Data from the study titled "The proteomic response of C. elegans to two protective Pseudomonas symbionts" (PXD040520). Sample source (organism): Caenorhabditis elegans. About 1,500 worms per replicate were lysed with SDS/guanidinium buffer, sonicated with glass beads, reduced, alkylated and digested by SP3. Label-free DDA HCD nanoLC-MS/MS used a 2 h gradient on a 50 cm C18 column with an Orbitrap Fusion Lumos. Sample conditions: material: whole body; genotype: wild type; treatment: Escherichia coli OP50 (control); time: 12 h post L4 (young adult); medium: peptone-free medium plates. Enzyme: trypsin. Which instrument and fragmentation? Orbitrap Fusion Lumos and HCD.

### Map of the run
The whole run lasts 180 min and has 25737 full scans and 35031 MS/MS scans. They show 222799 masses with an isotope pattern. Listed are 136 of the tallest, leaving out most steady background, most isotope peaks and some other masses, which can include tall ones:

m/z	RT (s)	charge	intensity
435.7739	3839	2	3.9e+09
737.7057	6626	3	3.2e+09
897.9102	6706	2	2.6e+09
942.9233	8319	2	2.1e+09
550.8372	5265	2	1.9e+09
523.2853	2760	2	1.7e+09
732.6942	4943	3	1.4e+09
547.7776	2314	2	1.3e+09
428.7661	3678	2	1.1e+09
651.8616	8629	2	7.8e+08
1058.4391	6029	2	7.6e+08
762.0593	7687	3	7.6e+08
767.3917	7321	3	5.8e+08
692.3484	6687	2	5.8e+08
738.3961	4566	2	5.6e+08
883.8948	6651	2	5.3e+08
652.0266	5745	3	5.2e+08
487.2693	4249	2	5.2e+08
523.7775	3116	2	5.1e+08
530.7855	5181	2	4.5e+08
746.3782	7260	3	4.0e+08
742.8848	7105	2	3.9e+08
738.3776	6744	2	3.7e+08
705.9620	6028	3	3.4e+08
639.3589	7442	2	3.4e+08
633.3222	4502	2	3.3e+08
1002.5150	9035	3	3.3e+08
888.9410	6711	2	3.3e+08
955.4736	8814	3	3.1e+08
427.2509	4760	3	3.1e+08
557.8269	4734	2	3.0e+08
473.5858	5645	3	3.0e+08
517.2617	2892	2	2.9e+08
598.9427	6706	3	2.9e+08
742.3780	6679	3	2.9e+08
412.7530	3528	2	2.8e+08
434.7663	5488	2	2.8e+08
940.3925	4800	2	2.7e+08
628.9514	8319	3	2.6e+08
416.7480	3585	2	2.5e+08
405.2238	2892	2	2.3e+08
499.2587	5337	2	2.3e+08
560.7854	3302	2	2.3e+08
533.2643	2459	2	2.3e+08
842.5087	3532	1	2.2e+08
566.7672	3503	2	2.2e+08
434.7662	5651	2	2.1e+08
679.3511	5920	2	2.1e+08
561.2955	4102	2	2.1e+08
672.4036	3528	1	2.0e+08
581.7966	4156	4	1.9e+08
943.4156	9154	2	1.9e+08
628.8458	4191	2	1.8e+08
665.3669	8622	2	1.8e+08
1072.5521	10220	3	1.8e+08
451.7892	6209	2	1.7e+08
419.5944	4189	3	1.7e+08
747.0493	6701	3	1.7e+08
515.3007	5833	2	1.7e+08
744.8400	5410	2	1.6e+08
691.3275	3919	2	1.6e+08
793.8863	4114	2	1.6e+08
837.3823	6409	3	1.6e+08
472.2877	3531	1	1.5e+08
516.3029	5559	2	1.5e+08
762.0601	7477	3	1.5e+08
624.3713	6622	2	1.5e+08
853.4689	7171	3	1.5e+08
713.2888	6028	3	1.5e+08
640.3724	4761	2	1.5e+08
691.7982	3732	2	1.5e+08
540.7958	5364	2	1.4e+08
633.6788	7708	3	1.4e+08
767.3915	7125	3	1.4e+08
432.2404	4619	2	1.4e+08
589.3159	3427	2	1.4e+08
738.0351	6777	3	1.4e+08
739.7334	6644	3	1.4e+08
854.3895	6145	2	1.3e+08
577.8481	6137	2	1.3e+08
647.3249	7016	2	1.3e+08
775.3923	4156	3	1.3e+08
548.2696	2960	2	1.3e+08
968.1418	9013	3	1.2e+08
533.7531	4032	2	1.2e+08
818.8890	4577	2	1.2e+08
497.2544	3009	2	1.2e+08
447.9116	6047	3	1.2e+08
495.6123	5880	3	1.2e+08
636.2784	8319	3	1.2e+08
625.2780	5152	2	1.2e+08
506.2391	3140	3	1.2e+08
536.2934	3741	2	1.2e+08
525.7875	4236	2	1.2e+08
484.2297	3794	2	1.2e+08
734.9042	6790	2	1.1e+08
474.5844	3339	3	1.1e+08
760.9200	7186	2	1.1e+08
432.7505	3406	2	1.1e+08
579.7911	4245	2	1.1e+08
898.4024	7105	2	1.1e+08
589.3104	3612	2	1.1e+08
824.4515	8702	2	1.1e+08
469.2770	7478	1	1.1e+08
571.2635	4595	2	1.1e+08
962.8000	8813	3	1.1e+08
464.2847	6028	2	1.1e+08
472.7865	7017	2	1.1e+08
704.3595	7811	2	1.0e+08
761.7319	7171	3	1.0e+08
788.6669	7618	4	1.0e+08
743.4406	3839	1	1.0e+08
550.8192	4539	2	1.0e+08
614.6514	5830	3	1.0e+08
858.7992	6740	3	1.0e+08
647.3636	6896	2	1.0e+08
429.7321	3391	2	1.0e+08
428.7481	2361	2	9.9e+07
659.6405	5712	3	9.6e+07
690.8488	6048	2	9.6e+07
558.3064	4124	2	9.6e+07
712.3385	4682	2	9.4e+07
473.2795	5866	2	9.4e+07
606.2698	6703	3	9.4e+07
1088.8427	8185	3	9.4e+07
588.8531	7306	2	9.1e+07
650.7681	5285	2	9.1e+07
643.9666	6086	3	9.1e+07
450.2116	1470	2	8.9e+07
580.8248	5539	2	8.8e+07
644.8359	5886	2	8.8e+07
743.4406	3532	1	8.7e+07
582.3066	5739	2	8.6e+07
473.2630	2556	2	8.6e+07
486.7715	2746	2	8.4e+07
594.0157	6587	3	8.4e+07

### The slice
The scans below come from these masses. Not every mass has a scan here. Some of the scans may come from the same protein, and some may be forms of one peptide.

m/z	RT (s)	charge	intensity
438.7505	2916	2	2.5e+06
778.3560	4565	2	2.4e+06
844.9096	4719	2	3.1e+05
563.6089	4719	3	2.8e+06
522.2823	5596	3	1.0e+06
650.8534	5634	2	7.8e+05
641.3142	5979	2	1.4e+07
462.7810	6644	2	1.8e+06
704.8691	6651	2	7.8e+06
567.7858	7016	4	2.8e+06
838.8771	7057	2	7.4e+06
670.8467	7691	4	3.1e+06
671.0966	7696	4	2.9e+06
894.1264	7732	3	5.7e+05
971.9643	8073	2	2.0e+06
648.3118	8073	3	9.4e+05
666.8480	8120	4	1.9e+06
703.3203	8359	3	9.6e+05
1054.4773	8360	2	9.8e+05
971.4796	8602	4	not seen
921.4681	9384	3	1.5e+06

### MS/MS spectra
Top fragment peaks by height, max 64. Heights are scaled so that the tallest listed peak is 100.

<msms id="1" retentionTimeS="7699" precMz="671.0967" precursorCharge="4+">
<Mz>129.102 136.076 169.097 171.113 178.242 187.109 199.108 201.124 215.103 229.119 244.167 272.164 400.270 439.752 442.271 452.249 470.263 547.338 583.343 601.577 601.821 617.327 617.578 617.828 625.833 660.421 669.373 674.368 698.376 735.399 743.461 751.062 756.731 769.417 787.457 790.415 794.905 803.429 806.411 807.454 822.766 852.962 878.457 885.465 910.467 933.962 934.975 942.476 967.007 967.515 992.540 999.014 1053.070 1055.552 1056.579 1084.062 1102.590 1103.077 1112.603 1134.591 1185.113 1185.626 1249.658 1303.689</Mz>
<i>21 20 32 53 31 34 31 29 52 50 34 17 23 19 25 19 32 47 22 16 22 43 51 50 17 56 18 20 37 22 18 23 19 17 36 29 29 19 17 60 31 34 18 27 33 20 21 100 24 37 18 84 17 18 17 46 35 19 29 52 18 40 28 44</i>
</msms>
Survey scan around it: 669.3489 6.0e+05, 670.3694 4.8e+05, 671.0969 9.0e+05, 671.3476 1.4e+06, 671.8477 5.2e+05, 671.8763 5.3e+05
Fragment assignments:
* 244.167 = y2 +PK
* 400.270 = y3 +R
* 547.338 = y4 +F
* 660.421 = y5 +L
* 807.454 = y6 +M[+15.9949]
* 439.752 = y7^2+ +A
* 992.540 = y8 +N
* 803.429 = y13^2+
* 942.476 = y15^2+ +DY
* 999.014 = y16^2+ +I
* 1055.552 = y17^2+ +L
* 1084.062 = y18^2+ +G
* 1134.591 = y19^2+ +T
* 756.731 = y19^3+
* 1185.113 = y20^2+ +T
* 790.415 = y20^3+
* 822.766 = y21^3+ +P
* 617.327 = y21^4+
* 215.103 = b2 +VD
* 129.102 = y1-H2O
* 743.461 = y6-CH4SO
* 794.905 = y13-NH3^2+
* 933.962 = y15-NH3^2+
* 1102.590 = y19-CH4SO^2+
* 187.109 = a2
* 171.113 = int. GL
* 199.108 = int. PT
* 201.124 = int. ID-CO
* 229.119 = int. ID
* 272.164 = int. TGL
* 470.263 = int. PTTGL
* 136.076 = immonium Y
* 617.578 = y21^4+ isotope
* 617.828 = y21^4+ 2nd isotope
Interpretation: VDPTTGLIDYDKLEQNAM[+15.9949]LFRPK selected as M+1
Match confidence: 0.99
From: Serine hydroxymethyltransferase (mel-32, P50432)

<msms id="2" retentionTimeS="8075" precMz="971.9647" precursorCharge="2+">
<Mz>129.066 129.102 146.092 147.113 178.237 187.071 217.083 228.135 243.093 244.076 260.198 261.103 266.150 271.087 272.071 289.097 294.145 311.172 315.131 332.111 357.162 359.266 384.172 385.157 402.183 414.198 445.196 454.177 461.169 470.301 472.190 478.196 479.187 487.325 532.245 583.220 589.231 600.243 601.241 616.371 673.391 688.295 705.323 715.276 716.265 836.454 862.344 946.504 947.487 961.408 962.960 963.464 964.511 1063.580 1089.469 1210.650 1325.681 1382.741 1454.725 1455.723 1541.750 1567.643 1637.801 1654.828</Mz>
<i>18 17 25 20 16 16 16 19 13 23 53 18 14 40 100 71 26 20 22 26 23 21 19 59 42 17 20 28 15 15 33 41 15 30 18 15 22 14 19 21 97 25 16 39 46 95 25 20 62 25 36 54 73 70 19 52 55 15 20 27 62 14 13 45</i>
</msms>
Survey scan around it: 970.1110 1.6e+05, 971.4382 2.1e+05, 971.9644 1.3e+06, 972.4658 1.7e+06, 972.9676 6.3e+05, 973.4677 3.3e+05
Fragment assignments:
* 147.113 = y1 +K
* 260.198 = y2 +L
* 359.266 = y3 +V
* 487.325 = y4 +Q
* 616.371 = y5 +E
* 673.391 = y6 +G
* 836.454 = y7 +Y
* 964.511 = y8 +Q
* 1063.580 = y9 +V
* 1210.650 = y10 +F
* 1325.681 = y11 +D
* 1454.725 = y12 +E
* 1541.750 = y13 +S
* 1654.828 = y14 +L
* 289.097 = b2 +QC[+57.0215]
* 402.183 = b3 +L
* 129.102 = y1-H2O
* 470.301 = y4-NH3
* 946.504 = y8-H2O
* 947.487 = y8-NH3
* 1637.801 = y14-NH3
* 271.087 = b2-H2O
* 272.071 = b2-NH3
* 384.172 = b3-H2O
* 385.157 = b3-NH3
* 472.190 = b4-NH3
* 600.243 = b5-H2O
* 715.276 = b6-H2O
* 716.265 = b6-NH3
* 862.344 = b7-H2O
* 961.408 = b8-H2O
* 1089.469 = b9-H2O
* 1567.643 = b13-NH3
* 261.103 = a2
* 962.960 = precursor-H2O^2+
* 187.071 = int. GE
* 217.083 = int. SE
* 228.135 = int. VQ
* 315.131 = int. GEQ
* 332.111 = int. SED
* 414.198 = int. GEQV
* 445.196 = int. LSED
* 478.196 = int. QYGE
* 963.464 = precursor-H2O^2+ isotope
* 1455.723 = y12 isotope
Interpretation: QC[+57.0215]LSEDFVQYGEQVLK
Match confidence: 0.99
From: Serine hydroxymethyltransferase (mel-32, P50432)

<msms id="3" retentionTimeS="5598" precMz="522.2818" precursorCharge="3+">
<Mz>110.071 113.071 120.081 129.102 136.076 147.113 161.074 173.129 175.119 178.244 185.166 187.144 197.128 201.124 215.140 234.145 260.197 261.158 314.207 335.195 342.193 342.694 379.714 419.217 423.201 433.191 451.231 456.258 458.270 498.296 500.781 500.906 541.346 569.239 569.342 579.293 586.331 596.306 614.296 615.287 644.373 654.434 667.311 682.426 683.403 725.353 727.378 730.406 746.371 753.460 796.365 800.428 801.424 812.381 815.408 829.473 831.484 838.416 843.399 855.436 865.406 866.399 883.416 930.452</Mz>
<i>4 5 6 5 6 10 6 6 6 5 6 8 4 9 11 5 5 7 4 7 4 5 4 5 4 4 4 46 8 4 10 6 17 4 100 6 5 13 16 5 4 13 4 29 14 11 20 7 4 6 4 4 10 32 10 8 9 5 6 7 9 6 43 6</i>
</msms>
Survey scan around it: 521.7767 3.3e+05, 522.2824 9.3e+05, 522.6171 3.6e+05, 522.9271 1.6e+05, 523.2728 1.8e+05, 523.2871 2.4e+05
Fragment assignments:
* 147.113 = y1 +K
* 234.145 = y2 +S
* 335.195 = y3 +T
* 596.306 = y5 +NF
* 725.353 = y6 +E
* 812.381 = y7 +S
* 883.416 = y8 +A
* 456.258 = b4
* 569.342 = b5 +L
* 682.426 = b6 +I
* 753.460 = b7 +A
* 129.102 = y1-H2O
* 865.406 = y8-H2O
* 866.399 = y8-NH3
* 541.346 = a5
* 654.434 = a6
* 120.081 = immonium F
Interpretation: RGLELIASENFTSK
Match confidence: 0.99
From: Serine hydroxymethyltransferase (mel-32, P50432)

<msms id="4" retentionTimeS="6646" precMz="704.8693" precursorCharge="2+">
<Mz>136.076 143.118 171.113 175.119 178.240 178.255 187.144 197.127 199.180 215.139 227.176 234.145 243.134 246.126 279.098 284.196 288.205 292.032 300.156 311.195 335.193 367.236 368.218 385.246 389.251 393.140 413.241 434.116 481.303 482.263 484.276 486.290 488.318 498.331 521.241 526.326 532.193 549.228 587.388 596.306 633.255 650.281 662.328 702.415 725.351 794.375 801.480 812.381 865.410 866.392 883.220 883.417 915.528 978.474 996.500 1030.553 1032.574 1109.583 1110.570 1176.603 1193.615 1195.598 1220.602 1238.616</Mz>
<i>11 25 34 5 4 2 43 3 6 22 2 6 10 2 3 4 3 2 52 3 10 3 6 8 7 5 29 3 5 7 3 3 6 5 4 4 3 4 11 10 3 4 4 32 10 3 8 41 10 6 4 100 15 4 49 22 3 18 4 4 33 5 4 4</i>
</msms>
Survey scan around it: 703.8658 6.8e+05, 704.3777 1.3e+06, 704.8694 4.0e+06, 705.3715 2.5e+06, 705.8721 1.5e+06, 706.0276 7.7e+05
Relative to scan 3, the neutral mass is about 156.10 Da lighter. The peaks in common include that scan's y2, y3, y5, y6, y7 and y8. Moved by the same mass: that scan's b4 to 300.156 (b3 here), b5 to 413.241 (b4 here), b6 to 526.326 (b5 here).
Fragment assignments:
* 234.145 = y2 +SK
* 335.193 = y3 +T
* 482.263 = y4 +F
* 596.306 = y5 +N
* 725.351 = y6 +E
* 812.381 = y7 +S
* 883.417 = y8 +A
* 996.500 = y9 +I
* 1109.583 = y10 +L
* 1238.616 = y11 +E
* 171.113 = b2 +GL
* 300.156 = b3 +E
* 413.241 = b4 +L
* 526.326 = b5 +I
* 794.375 = y7-H2O
* 865.410 = y8-H2O
* 866.392 = y8-NH3
* 143.118 = a2
* 385.246 = a4
* 498.331 = a5
* 199.180 = int. LI-CO
* 227.176 = int. LI
* 243.134 = int. LE
Interpretation: GLELIASENFTSK
Match confidence: 0.99
From: Serine hydroxymethyltransferase (mel-32, P50432)
Looks chimeric with: TLYDNVDVVTIR (2+, m/z 704.38): y1 175.119, b2 215.139, y2 288.205, y3 389.251, y4 488.318, y5 587.388, y6 702.415, y7 801.480, y8 915.528, y9 1030.553, y10 1193.615

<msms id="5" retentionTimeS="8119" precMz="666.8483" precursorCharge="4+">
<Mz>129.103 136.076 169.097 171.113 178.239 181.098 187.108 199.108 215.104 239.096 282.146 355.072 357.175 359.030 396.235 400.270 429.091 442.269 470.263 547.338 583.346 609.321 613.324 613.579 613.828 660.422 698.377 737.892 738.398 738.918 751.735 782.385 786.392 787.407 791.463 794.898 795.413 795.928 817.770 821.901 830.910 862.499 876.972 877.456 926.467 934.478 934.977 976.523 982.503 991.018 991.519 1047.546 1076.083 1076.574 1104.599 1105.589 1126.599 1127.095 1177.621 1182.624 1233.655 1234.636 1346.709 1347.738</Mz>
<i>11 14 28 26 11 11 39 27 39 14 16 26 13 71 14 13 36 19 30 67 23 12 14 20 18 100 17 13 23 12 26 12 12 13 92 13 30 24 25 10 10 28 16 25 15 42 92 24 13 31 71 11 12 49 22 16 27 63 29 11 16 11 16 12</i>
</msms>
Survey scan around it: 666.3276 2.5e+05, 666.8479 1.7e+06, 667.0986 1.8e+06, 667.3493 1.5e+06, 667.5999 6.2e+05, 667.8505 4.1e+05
Fragment assignments:
* 400.270 = y3 +RPK
* 547.338 = y4 +F
* 660.422 = y5 +L
* 791.463 = y6 +M
* 396.235 = y6^2+
* 862.499 = y7 +A
* 976.523 = y8 +N
* 1104.599 = y9 +Q
* 1233.655 = y10 +E
* 1346.709 = y11 +L
* 795.413 = y13^2+ +DK
* 876.972 = y14^2+ +Y
* 934.478 = y15^2+ +D
* 991.018 = y16^2+ +I
* 1047.546 = y17^2+ +L
* 1076.083 = y18^2+ +G
* 1126.599 = y19^2+ +T
* 613.324 = y21^4+ +PT
* 215.104 = b2 +VD
* 129.103 = y1-H2O
* 982.503 = y16-NH3^2+
* 187.108 = a2
* 357.175 = int. PTTG
* 470.263 = int. PTTGL
* 583.346 = int. PTTGLI
* 136.076 = immonium Y
* 613.579 = y21^4+ isotope
* 613.828 = y21^4+ 2nd isotope
* 934.977 = y15^2+ isotope
* 991.519 = y16^2+ isotope
* 1127.095 = y19^2+ isotope
Interpretation: VDPTTGLIDYDKLEQNAMLFRPK
Match confidence: 0.99
From: Serine hydroxymethyltransferase (mel-32, P50432)

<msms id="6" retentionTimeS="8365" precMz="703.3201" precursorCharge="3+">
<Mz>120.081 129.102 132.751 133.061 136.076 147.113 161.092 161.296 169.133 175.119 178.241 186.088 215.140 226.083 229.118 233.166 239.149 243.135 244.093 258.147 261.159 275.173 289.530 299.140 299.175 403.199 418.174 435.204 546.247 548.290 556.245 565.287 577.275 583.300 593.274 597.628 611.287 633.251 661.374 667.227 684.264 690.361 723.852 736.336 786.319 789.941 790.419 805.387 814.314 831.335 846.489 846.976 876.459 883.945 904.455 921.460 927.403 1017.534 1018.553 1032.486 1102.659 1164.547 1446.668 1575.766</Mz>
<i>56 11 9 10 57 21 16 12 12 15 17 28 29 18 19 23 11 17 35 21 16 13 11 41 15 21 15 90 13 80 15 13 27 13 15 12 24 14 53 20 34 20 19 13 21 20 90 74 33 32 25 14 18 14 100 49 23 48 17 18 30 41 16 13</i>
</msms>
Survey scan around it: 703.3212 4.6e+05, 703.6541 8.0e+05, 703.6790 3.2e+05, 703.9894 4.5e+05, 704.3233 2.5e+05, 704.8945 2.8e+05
Fragment assignments:
* 147.113 = y1 +K
* 275.173 = y2 +Q
* 435.204 = y3 +C[+57.0215]
* 548.290 = y4 +L
* 661.374 = y5 +L
* 790.419 = y6 +E
* 921.460 = y7 +M
* 1164.547 = y9 +DQ
* 684.264 = b6
* 831.335 = b7 +F
* 129.102 = y1-H2O
* 258.147 = y2-NH3
* 418.174 = y3-NH3
* 1032.486 = y8-NH3
* 814.314 = b7-NH3
* 927.403 = b8-NH3
* 299.140 = a2
* 215.140 = int. EL-CO
* 226.083 = int. NE-H2O
* 229.118 = int. ID
* 233.166 = int. FI-CO
* 243.135 = int. EL
* 244.093 = int. NE
* 261.159 = int. FI
* 120.081 = immonium F
* 136.076 = immonium Y
Interpretation: YYGGNEFIDQMELLC[+57.0215]QK
Match confidence: 0.99
From: Serine hydroxymethyltransferase (mel-32, P50432)

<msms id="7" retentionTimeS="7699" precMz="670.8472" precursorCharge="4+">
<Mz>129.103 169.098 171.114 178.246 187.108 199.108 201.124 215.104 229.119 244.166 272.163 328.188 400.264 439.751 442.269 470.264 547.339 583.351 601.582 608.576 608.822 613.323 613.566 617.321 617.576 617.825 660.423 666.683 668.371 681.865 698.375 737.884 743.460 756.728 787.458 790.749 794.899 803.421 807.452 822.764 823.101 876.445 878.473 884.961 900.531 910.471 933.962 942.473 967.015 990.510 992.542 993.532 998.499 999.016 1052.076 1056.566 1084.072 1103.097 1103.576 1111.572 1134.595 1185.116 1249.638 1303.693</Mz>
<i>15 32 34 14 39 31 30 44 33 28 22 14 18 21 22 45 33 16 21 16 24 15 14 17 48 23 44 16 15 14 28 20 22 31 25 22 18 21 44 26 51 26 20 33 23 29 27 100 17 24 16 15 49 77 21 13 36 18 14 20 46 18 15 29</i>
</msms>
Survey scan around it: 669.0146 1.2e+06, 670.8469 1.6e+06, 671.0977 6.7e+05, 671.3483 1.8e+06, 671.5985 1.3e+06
Compared with scan 5, the neutral mass is about 16.00 Da heavier. Shared peaks include that scan's b2, y3, y4 and y5. Moved by the same mass, divided by the ion's charge: scan 5's y6 to 807.452, y10 to 1249.638, y13^2+ to 803.421, y14^2+ to 884.961, y15^2+ to 942.473.
Fragment assignments:
* 244.166 = y2 +PK
* 400.264 = y3 +R
* 547.339 = y4 +F
* 660.423 = y5 +L
* 807.452 = y6 +M[+15.9949]
* 439.751 = y7^2+ +A
* 992.542 = y8 +N
* 1249.638 = y10 +EQ
* 681.865 = y11^2+ +L
* 803.421 = y13^2+ +DK
* 884.961 = y14^2+ +Y
* 942.473 = y15^2+ +D
* 999.016 = y16^2+ +I
* 1084.072 = y18^2+ +GL
* 1134.595 = y19^2+ +T
* 756.728 = y19^3+
* 1185.116 = y20^2+ +T
* 822.764 = y21^3+ +P
* 617.321 = y21^4+
* 215.104 = b2 +VD
* 129.103 = y1-H2O
* 743.460 = y6-CH4SO
* 1103.576 = y9-NH3
* 876.445 = y14-NH3^2+
* 910.471 = y15-CH4SO^2+
* 933.962 = y15-NH3^2+
* 967.015 = y16-CH4SO^2+
* 990.510 = y16-NH3^2+
* 1052.076 = y18-CH4SO^2+
* 187.108 = a2
* 171.114 = int. GL
* 199.108 = int. PT
* 201.124 = int. ID-CO
* 229.119 = int. ID
* 272.163 = int. TGL
* 470.264 = int. PTTGL
* 583.351 = int. PTTGLI
* 617.576 = y21^4+ isotope
* 617.825 = y21^4+ 2nd isotope
* 823.101 = y21^3+ isotope
Interpretation: VDPTTGLIDYDKLEQNAM[+15.9949]LFRPK
Match confidence: 0.99
From: Serine hydroxymethyltransferase (mel-32, P50432)

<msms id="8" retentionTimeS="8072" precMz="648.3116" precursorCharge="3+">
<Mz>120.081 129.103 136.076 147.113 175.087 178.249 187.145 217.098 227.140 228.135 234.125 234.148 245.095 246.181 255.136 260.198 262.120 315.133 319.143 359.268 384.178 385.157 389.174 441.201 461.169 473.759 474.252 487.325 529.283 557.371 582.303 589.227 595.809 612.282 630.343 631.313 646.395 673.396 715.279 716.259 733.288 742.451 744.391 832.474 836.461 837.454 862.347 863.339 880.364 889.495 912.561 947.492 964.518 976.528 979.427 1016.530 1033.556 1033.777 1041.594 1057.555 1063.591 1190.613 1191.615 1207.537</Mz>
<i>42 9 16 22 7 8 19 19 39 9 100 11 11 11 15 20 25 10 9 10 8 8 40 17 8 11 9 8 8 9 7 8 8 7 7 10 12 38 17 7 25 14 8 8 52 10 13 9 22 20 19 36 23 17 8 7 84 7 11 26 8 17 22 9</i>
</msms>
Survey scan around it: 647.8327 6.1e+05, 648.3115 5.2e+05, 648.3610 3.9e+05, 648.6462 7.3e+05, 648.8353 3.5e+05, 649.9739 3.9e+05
The same neutral mass as scan 2, at another charge and at about the same time. Recurring here: that scan's y1, y2, y3, y4, y6, y7, y8 and y9.
Fragment assignments:
* 147.113 = y1 +K
* 260.198 = y2 +L
* 359.268 = y3 +V
* 487.325 = y4 +Q
* 673.396 = y6 +GE
* 836.461 = y7 +Y
* 964.518 = y8 +Q
* 1063.591 = y9 +V
* 733.288 = b6
* 880.364 = b7 +F
* 979.427 = b8 +V
* 129.103 = y1-H2O
* 947.492 = y8-NH3
* 473.759 = y8-H2O^2+
* 474.252 = y8-NH3^2+
* 384.178 = b3-H2O
* 385.157 = b3-NH3
* 715.279 = b6-H2O
* 716.259 = b6-NH3
* 862.347 = b7-H2O
* 863.339 = b7-NH3
* 315.133 = int. GEQ
* 120.081 = immonium F
* 136.076 = immonium Y
Interpretation: QC[+57.0215]LSEDFVQYGEQVLK
Match confidence: 0.99
From: Serine hydroxymethyltransferase (mel-32, P50432)

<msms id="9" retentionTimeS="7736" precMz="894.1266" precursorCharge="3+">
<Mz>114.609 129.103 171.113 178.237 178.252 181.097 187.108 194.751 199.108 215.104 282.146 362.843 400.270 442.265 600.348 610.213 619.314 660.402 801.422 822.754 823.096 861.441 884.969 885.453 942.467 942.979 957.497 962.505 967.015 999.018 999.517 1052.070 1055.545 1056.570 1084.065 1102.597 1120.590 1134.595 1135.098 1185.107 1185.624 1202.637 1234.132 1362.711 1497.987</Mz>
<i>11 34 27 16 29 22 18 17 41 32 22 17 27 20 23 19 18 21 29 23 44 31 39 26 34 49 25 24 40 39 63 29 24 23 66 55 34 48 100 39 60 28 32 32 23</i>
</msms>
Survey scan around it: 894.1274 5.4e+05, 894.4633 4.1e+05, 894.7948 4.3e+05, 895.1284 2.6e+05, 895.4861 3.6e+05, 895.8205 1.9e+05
The same neutral mass as scan 7, at another charge. Shared peaks include scan 7's b2, y3, y14^2+, y15^2+, y16^2+, y18^2+, y19^2+ and y20^2+.
Fragment assignments:
* 400.270 = y3 +RPK
* 1120.590 = y9
* 1362.711 = y11 +LE
* 884.969 = y14^2+ +YDK
* 942.467 = y15^2+ +D
* 999.018 = y16^2+ +I
* 1055.545 = y17^2+ +L
* 1084.065 = y18^2+ +G
* 1134.595 = y19^2+ +T
* 1185.107 = y20^2+ +T
* 215.104 = b2 +VD
* 129.103 = y1-H2O
* 967.015 = y16-CH4SO^2+
* 1052.070 = y18-CH4SO^2+
* 1102.597 = y19-CH4SO^2+
* 187.108 = a2
* 999.517 = y16^2+ isotope
* 1135.098 = y19^2+ isotope
Interpretation: VDPTTGLIDYDKLEQNAM[+15.9949]LFRPK
Match confidence: 0.99
From: Serine hydroxymethyltransferase (mel-32, P50432)

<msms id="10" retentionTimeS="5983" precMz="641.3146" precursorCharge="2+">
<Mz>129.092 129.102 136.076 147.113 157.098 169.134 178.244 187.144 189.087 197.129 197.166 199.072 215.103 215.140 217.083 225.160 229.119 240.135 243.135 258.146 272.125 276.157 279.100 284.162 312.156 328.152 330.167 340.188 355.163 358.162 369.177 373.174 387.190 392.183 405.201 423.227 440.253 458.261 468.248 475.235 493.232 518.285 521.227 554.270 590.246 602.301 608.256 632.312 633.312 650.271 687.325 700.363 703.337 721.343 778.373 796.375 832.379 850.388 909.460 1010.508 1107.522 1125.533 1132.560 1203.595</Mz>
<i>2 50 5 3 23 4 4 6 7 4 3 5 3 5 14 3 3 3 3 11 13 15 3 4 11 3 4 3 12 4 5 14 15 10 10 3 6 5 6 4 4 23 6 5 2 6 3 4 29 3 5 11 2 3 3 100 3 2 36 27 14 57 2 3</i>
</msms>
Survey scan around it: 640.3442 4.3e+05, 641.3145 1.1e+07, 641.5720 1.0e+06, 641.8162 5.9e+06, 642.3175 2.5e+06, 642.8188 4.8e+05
Fragment assignments:
* 147.113 = y1 +K
* 276.157 = y2 +E
* 405.201 = y3 +E
* 518.285 = y4 +L
* 633.312 = y5 +D
* 796.375 = y6 +Y
* 909.460 = y7 +L
* 1010.508 = y8 +T
* 1125.533 = y9 +D
* 157.098 = b2 +GV
* 272.125 = b3 +D
* 373.174 = b4 +T
* 258.146 = y2-H2O
* 387.190 = y3-H2O
* 1107.522 = y9-H2O
* 554.270 = y9-H2O^2+
* 355.163 = b4-H2O
* 468.248 = b5-H2O
* 129.102 = a2
* 632.312 = precursor-H2O^2+
* 187.144 = int. TL-CO
* 189.087 = int. DT-CO
* 197.129 = int. TL-H2O
* 199.072 = int. DT-H2O
* 215.103 = int. VD
* 215.140 = int. TL
* 217.083 = int. DT
* 229.119 = int. DL
* 243.135 = int. LE
* 279.100 = int. YD
* 312.156 = int. DTL-H2O
* 330.167 = int. DTL
* 358.162 = int. DLE
* 392.183 = int. LYD
* 493.232 = int. DTLY
* 521.227 = int. YDLE
* 136.076 = immonium Y
Interpretation: GVDTLYDLEEK
Match confidence: 0.99
From: Serine hydroxymethyltransferase (mel-32, P50432)

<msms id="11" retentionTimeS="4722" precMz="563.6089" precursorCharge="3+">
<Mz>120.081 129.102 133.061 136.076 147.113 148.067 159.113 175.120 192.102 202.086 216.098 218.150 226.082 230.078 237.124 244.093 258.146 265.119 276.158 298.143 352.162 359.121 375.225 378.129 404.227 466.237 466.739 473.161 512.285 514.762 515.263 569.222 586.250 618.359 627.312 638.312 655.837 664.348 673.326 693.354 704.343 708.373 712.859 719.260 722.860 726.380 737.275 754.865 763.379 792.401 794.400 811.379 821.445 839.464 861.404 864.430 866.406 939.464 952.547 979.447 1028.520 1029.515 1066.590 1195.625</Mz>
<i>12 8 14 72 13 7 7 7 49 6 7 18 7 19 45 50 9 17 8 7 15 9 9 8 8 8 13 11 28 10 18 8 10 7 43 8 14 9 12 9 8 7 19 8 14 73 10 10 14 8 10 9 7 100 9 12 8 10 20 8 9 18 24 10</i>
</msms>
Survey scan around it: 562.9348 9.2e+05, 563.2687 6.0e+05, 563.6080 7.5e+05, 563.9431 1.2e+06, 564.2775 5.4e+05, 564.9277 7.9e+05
Fragment assignments:
* 147.113 = y1 +K
* 276.158 = y2 +E
* 375.225 = y3 +V
* 512.285 = y4 +H
* 627.312 = y5 +D
* 726.380 = y6 +V
* 839.464 = y7 +L
* 952.547 = y8 +I
* 1066.590 = y9 +N
* 1195.625 = y10 +E
* 655.837 = y11^2+ +N[+0.9840]
* 712.859 = y12^2+ +N
* 763.379 = y13^2+ +T
* 265.119 = b2 +YT
* 737.275 = b6
* 129.102 = y1-H2O
* 258.146 = y2-H2O
* 708.373 = y6-H2O
* 704.343 = y12-NH3^2+
* 754.865 = y13-NH3^2+
* 719.260 = b6-H2O
* 237.124 = a2
* 216.098 = int. TN
* 226.082 = int. EN-H2O
* 230.078 = int. NN[+0.9840]
* 244.093 = int. EN
* 352.162 = int. VDH
* 359.121 = int. NN[+0.9840]E
* 473.161 = int. NN[+0.9840]EN
* 136.076 = immonium Y
Interpretation: YTNN[+0.9840]ENILVDHVEK
Match confidence: 0.85
Alternatives: YTN[+0.9840]NENILVDHVEK 0.10
The site of the modification is ambiguous.
From: Serine hydroxymethyltransferase (mel-32, P50432)

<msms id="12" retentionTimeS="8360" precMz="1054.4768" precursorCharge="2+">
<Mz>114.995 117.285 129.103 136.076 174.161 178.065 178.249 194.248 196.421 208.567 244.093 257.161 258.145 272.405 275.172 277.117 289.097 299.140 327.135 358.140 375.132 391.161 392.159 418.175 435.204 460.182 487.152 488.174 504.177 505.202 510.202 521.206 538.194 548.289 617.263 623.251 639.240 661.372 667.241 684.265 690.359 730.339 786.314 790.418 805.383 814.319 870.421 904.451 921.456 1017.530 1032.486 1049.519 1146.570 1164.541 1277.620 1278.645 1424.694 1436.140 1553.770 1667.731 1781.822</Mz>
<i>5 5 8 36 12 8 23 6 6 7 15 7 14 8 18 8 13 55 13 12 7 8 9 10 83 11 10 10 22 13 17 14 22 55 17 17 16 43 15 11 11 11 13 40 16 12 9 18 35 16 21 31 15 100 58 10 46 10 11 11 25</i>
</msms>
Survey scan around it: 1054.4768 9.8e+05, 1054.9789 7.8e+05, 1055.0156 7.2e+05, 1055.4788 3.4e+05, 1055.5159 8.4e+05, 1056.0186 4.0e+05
The same neutral mass as scan 6, at another charge and at about the same time. Shared peaks include scan 6's b6, y2, y3, y4, y5, y6, y7 and y9.
Fragment assignments:
* 275.172 = y2 +QK
* 435.204 = y3 +C[+57.0215]
* 548.289 = y4 +L
* 661.372 = y5 +L
* 790.418 = y6 +E
* 921.456 = y7 +M
* 1049.519 = y8 +Q
* 1164.541 = y9 +D
* 1277.620 = y10 +I
* 1424.694 = y11 +F
* 1781.822 = y15
* 327.135 = b2 +YY
* 684.265 = b6
* 129.103 = y1-H2O
* 257.161 = y2-H2O
* 258.145 = y2-NH3
* 418.175 = y3-NH3
* 1032.486 = y8-NH3
* 538.194 = b5-NH3
* 667.241 = b6-NH3
* 299.140 = a2
* 244.093 = int. NE
* 277.117 = int. EF
* 289.097 = int. C[+57.0215]Q
* 375.132 = int. DQM
* 391.161 = int. NEF
* 392.159 = int. YGGN
* 504.177 = int. DQME
* 136.076 = immonium Y
Interpretation: YYGGNEFIDQMELLC[+57.0215]QK
Match confidence: 0.99
From: Serine hydroxymethyltransferase (mel-32, P50432)

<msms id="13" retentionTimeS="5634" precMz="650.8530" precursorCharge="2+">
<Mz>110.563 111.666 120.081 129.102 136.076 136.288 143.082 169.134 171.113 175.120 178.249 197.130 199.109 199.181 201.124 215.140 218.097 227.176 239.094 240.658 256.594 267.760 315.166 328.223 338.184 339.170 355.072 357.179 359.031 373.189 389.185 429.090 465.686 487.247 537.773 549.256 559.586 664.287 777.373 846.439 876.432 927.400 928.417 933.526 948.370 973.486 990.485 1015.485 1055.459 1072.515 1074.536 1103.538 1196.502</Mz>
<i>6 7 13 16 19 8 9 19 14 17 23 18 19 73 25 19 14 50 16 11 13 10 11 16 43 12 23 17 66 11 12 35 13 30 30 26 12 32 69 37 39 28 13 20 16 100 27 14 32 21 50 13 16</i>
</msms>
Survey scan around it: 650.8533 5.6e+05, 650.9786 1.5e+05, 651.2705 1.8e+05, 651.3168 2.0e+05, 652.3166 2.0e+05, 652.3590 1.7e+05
Fragment assignments:
* 549.256 = y5
* 664.287 = y6 +D
* 777.373 = y7 +L
* 389.185 = y7^2+
* 876.432 = y8 +V
* 973.486 = y9 +P
* 487.247 = y9^2+
* 1074.536 = y10 +T
* 537.773 = y10^2+
* 227.176 = b2 +LI
* 328.223 = b3 +T
* 129.102 = y1-H2O
* 199.181 = a2
* 169.134 = int. PV-CO
* 171.113 = int. TP-CO
* 197.130 = int. PV
* 199.109 = int. TP
* 215.140 = int. IT
Interpretation: LITPVLDADESK
Match confidence: 0.99
From: MARVEL domain-containing protein (C39H7.4, Q18550)

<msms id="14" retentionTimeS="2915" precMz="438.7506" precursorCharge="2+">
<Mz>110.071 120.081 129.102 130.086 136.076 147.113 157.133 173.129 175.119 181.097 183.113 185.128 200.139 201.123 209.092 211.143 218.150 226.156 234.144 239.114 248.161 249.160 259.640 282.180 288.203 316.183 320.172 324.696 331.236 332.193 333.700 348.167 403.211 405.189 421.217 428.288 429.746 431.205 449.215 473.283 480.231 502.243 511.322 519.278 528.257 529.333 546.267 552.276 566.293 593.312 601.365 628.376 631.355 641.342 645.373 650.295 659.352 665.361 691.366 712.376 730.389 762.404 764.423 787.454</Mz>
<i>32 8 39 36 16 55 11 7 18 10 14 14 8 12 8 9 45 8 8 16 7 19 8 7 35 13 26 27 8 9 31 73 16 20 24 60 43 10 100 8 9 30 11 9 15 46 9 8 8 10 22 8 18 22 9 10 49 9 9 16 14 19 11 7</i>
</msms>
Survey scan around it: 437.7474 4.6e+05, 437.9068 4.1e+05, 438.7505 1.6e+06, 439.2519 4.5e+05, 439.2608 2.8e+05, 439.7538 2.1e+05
Fragment assignments:
* 147.113 = y1 +K
* 218.150 = y2 +A
* 331.236 = y3 +L
* 428.288 = y4 +P
* 529.333 = y5 +T
* 333.700 = y6^2+ +H
* 348.167 = b3 +[-17.0265]-QVH
* 449.215 = b4 +T
* 546.267 = b5 +P
* 659.352 = b6 +L
* 730.389 = b7 +A
* 129.102 = y1-H2O
* 130.086 = y1-NH3
* 200.139 = y2-H2O
* 201.123 = y2-NH3
* 511.322 = y5-H2O
* 324.696 = y6-H2O^2+
* 431.205 = b4-H2O
* 528.257 = b5-H2O
* 641.342 = b6-H2O
* 712.376 = b7-H2O
* 183.113 = a2
* 320.172 = a3
* 421.217 = a4
* 631.355 = a6
* 429.746 = precursor-H2O^2+
* 157.133 = int. LA-CO
* 185.128 = int. LA
* 211.143 = int. PL
* 239.114 = int. HT
* 282.180 = int. PLA
* 110.071 = immonium H
Interpretation: [-17.0265]-QVHTPLAK
Match confidence: 0.99
From: Serine hydroxymethyltransferase (mel-32, P50432)

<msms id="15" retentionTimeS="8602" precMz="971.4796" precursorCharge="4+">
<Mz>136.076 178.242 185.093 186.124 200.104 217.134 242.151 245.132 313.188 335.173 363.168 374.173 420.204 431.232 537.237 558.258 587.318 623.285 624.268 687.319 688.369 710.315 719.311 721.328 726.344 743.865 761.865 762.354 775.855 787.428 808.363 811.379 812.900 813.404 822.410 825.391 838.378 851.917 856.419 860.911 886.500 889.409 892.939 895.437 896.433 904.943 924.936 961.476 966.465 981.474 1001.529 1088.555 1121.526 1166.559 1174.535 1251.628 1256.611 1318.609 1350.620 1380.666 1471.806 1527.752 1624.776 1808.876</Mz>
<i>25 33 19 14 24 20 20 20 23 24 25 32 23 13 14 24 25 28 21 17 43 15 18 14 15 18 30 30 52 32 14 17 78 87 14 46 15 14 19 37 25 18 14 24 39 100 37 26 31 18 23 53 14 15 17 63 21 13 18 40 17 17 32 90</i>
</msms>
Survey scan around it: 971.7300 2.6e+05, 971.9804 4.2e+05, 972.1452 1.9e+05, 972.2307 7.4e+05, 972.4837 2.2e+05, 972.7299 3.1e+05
Fragment assignments:
* 587.318 = y5
* 688.369 = y6 +T
* 787.428 = y7 +V
* 886.500 = y8 +V
* 1001.529 = y9 +D
* 1088.555 = y10 +S
* 1251.628 = y11 +Y
* 1380.666 = y12 +E
* 1527.752 = y13 +F
* 1624.776 = y14 +P
* 812.900 = y14^2+
* 856.419 = y15^2+ +S
* 1808.876 = y16 +P
* 904.943 = y16^2+
* 961.476 = y17^2+ +I
* 200.104 = b3 +AGA
* 363.168 = b4 +Y
* 623.285 = b6 +LM[+15.9949]
* 710.315 = b7 +S
* 719.311 = b14^2+
* 775.855 = b15^2+ +L
* 825.391 = b16^2+ +V
* 860.911 = b17^2+ +A
* 896.433 = b18^2+ +A
* 924.936 = b19^2+ +G
* 981.474 = b20^2+ +L
* 851.917 = b17-H2O^2+
* 335.173 = a4
* 185.093 = int. PS
* 217.134 = int. PF-CO
* 242.151 = int. VAA
* 245.132 = int. PF
* 313.188 = int. AAGL
* 374.173 = int. PFE
* 537.237 = int. PFEY
* 558.258 = int. PSPFE
* 624.268 = int. PFEYS
* 136.076 = immonium Y
* 813.404 = y14^2+ isotope
Interpretation: AGAYLM[+15.9949]SDM[+15.9949]AHISGLVAAGLIPSPFEYSDVVTTTTHK
Match confidence: 0.99
From: Serine hydroxymethyltransferase (mel-32, P50432)

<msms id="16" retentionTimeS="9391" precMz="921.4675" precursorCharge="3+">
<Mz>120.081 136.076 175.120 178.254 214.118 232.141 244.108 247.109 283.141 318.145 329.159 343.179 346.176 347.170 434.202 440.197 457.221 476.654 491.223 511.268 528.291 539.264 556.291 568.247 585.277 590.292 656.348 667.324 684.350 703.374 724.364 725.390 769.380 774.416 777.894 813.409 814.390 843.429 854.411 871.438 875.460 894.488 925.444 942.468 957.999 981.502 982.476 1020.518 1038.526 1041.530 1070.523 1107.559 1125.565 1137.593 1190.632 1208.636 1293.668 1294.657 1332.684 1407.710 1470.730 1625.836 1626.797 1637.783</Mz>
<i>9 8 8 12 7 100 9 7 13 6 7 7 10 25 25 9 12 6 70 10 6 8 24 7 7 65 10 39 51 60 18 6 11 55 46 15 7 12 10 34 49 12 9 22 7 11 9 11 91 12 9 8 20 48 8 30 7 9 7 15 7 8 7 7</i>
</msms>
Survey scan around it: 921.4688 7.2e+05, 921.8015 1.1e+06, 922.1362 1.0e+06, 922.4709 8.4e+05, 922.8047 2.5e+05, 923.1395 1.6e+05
Fragment assignments:
* 175.120 = y1 +R
* 232.141 = y2 +G
* 347.170 = y3 +N[+0.9840]
* 434.202 = y4 +S
* 491.223 = y5 +G
* 590.292 = y6 +V
* 703.374 = y7 +I
* 774.416 = y8 +A
* 875.460 = y9 +T
* 1137.593 = y11 +VY
* 1208.636 = y12 +A
* 244.108 = b2 +WG
* 343.179 = b3 +V
* 457.221 = b4 +N
* 556.291 = b5 +V
* 684.350 = b6 +Q
* 894.488 = b8 +PL
* 1038.526 = b10 +SG
* 1125.565 = b11 +S
* 1293.668 = b13 +PA
* 1407.710 = b14 +N
* 1625.836 = b16 +FA
* 329.159 = y3-H2O
* 1190.632 = y12-H2O
* 854.411 = y17-NH3^2+
* 440.197 = b4-NH3
* 539.264 = b5-NH3
* 667.324 = b6-NH3
* 1020.518 = b10-H2O
* 1107.559 = b11-H2O
* 214.118 = int. VN
* 283.141 = int. PAN
* 120.081 = immonium F
* 136.076 = immonium Y
Interpretation: WGVNVQPLSGSPANFAVYTAIVGSN[+0.9840]GR
Match confidence: 0.99
From: Serine hydroxymethyltransferase (mel-32, P50432)

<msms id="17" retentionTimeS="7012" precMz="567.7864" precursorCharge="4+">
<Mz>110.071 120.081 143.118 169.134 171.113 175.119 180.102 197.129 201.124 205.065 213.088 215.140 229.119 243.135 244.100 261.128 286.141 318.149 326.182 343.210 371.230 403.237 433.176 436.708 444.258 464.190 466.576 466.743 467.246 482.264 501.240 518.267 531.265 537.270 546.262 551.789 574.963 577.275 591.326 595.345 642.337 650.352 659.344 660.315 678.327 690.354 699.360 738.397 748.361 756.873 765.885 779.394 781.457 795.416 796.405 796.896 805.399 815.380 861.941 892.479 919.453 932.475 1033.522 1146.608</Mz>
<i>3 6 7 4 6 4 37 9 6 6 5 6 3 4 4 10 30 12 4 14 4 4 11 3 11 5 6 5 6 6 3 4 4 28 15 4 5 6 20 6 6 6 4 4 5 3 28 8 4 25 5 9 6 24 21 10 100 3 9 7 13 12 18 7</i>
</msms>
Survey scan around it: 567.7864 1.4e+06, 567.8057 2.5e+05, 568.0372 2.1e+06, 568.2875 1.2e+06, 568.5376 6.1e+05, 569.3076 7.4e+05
Fragment assignments:
* 175.119 = y1 +R
* 343.210 = y3 +PA
* 444.258 = y4 +T
* 591.326 = y5 +F
* 738.397 = y6 +F
* 795.416 = y7 +G
* 932.475 = y8 +H
* 466.743 = y8^2+
* 1033.522 = y9 +T
* 1146.608 = y10 +L
* 642.337 = y11^2+ +H
* 699.360 = y13^2+ +GG
* 466.576 = y13^3+
* 756.873 = y14^2+ +D
* 805.399 = y15^2+ +P
* 537.270 = y15^3+
* 861.941 = y16^2+ +L
* 574.963 = y16^3+
* 919.453 = y17^2+ +D
* 261.128 = b2 +IM[+15.9949]
* 318.149 = b3 +G
* 546.262 = b5 +LD
* 659.344 = b6 +L
* 326.182 = y3-NH3
* 690.354 = y13-H2O^2+
* 748.361 = y14-NH3^2+
* 197.129 = b2-CH4SO
* 482.264 = b5-CH4SO
* 595.345 = b6-CH4SO
* 518.267 = a5
* 551.789 = precursor-CH4SO^4+
* 143.118 = int. GL-CO
* 171.113 = int. GL
* 201.124 = int. LD-CO
* 205.065 = int. M[+15.9949]G
* 213.088 = int. PD
* 215.140 = int. LT
* 229.119 = int. LD
* 286.141 = int. GLD
* 433.176 = int. M[+15.9949]GLD
* 464.190 = int. PDGGH
* 577.275 = int. PDGGHL
* 110.071 = immonium H
* 120.081 = immonium F
* 467.246 = y8^2+ isotope
Interpretation: IM[+15.9949]GLDLPDGGHLTHGFFTPAR
Match confidence: 0.99
From: Serine hydroxymethyltransferase (mel-32, P50432)

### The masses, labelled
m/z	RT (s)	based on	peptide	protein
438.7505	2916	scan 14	[-17.0265]-QVHTPLAK	mel-32
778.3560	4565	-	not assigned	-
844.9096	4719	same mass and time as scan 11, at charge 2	YTNN[+0.9840]ENILVDHVEK (site uncertain)	mel-32
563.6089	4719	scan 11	YTNN[+0.9840]ENILVDHVEK (site uncertain)	mel-32
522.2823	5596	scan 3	RGLELIASENFTSK	mel-32
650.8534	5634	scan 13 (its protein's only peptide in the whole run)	LITPVLDADESK	C39H7.4 (rests on one peptide)
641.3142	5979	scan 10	GVDTLYDLEEK	mel-32
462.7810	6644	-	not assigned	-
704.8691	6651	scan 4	GLELIASENFTSK	mel-32
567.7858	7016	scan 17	IM[+15.9949]GLDLPDGGHLTHGFFTPAR	mel-32
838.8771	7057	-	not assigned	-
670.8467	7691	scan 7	VDPTTGLIDYDKLEQNAM[+15.9949]LFRPK	mel-32
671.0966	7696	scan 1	VDPTTGLIDYDKLEQNAM[+15.9949]LFRPK selected as M+1	mel-32
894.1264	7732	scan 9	VDPTTGLIDYDKLEQNAM[+15.9949]LFRPK	mel-32
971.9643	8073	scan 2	QC[+57.0215]LSEDFVQYGEQVLK	mel-32
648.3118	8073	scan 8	QC[+57.0215]LSEDFVQYGEQVLK	mel-32
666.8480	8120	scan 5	VDPTTGLIDYDKLEQNAMLFRPK	mel-32
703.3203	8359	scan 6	YYGGNEFIDQMELLC[+57.0215]QK	mel-32
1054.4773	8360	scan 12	YYGGNEFIDQMELLC[+57.0215]QK	mel-32
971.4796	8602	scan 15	AGAYLM[+15.9949]SDM[+15.9949]AHISGLVAAGLIPSPFEYSDVVTTTTHK	mel-32
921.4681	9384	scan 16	WGVNVQPLSGSPANFAVYTAIVGSN[+0.9840]GR	mel-32

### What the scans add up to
- Scans 1, 2, 3, 4, 5, 6, 7, 8, 9, 10, 11, 12, 14, 15, 16 and 17: 11 peptides of Serine hydroxymethyltransferase (mel-32, P50432). These scans cover residues 28-35, 41-54, 72-85, 108-124, 137-184, 200-222, 247-283, 306-316 and 343-358 of its 507 residues.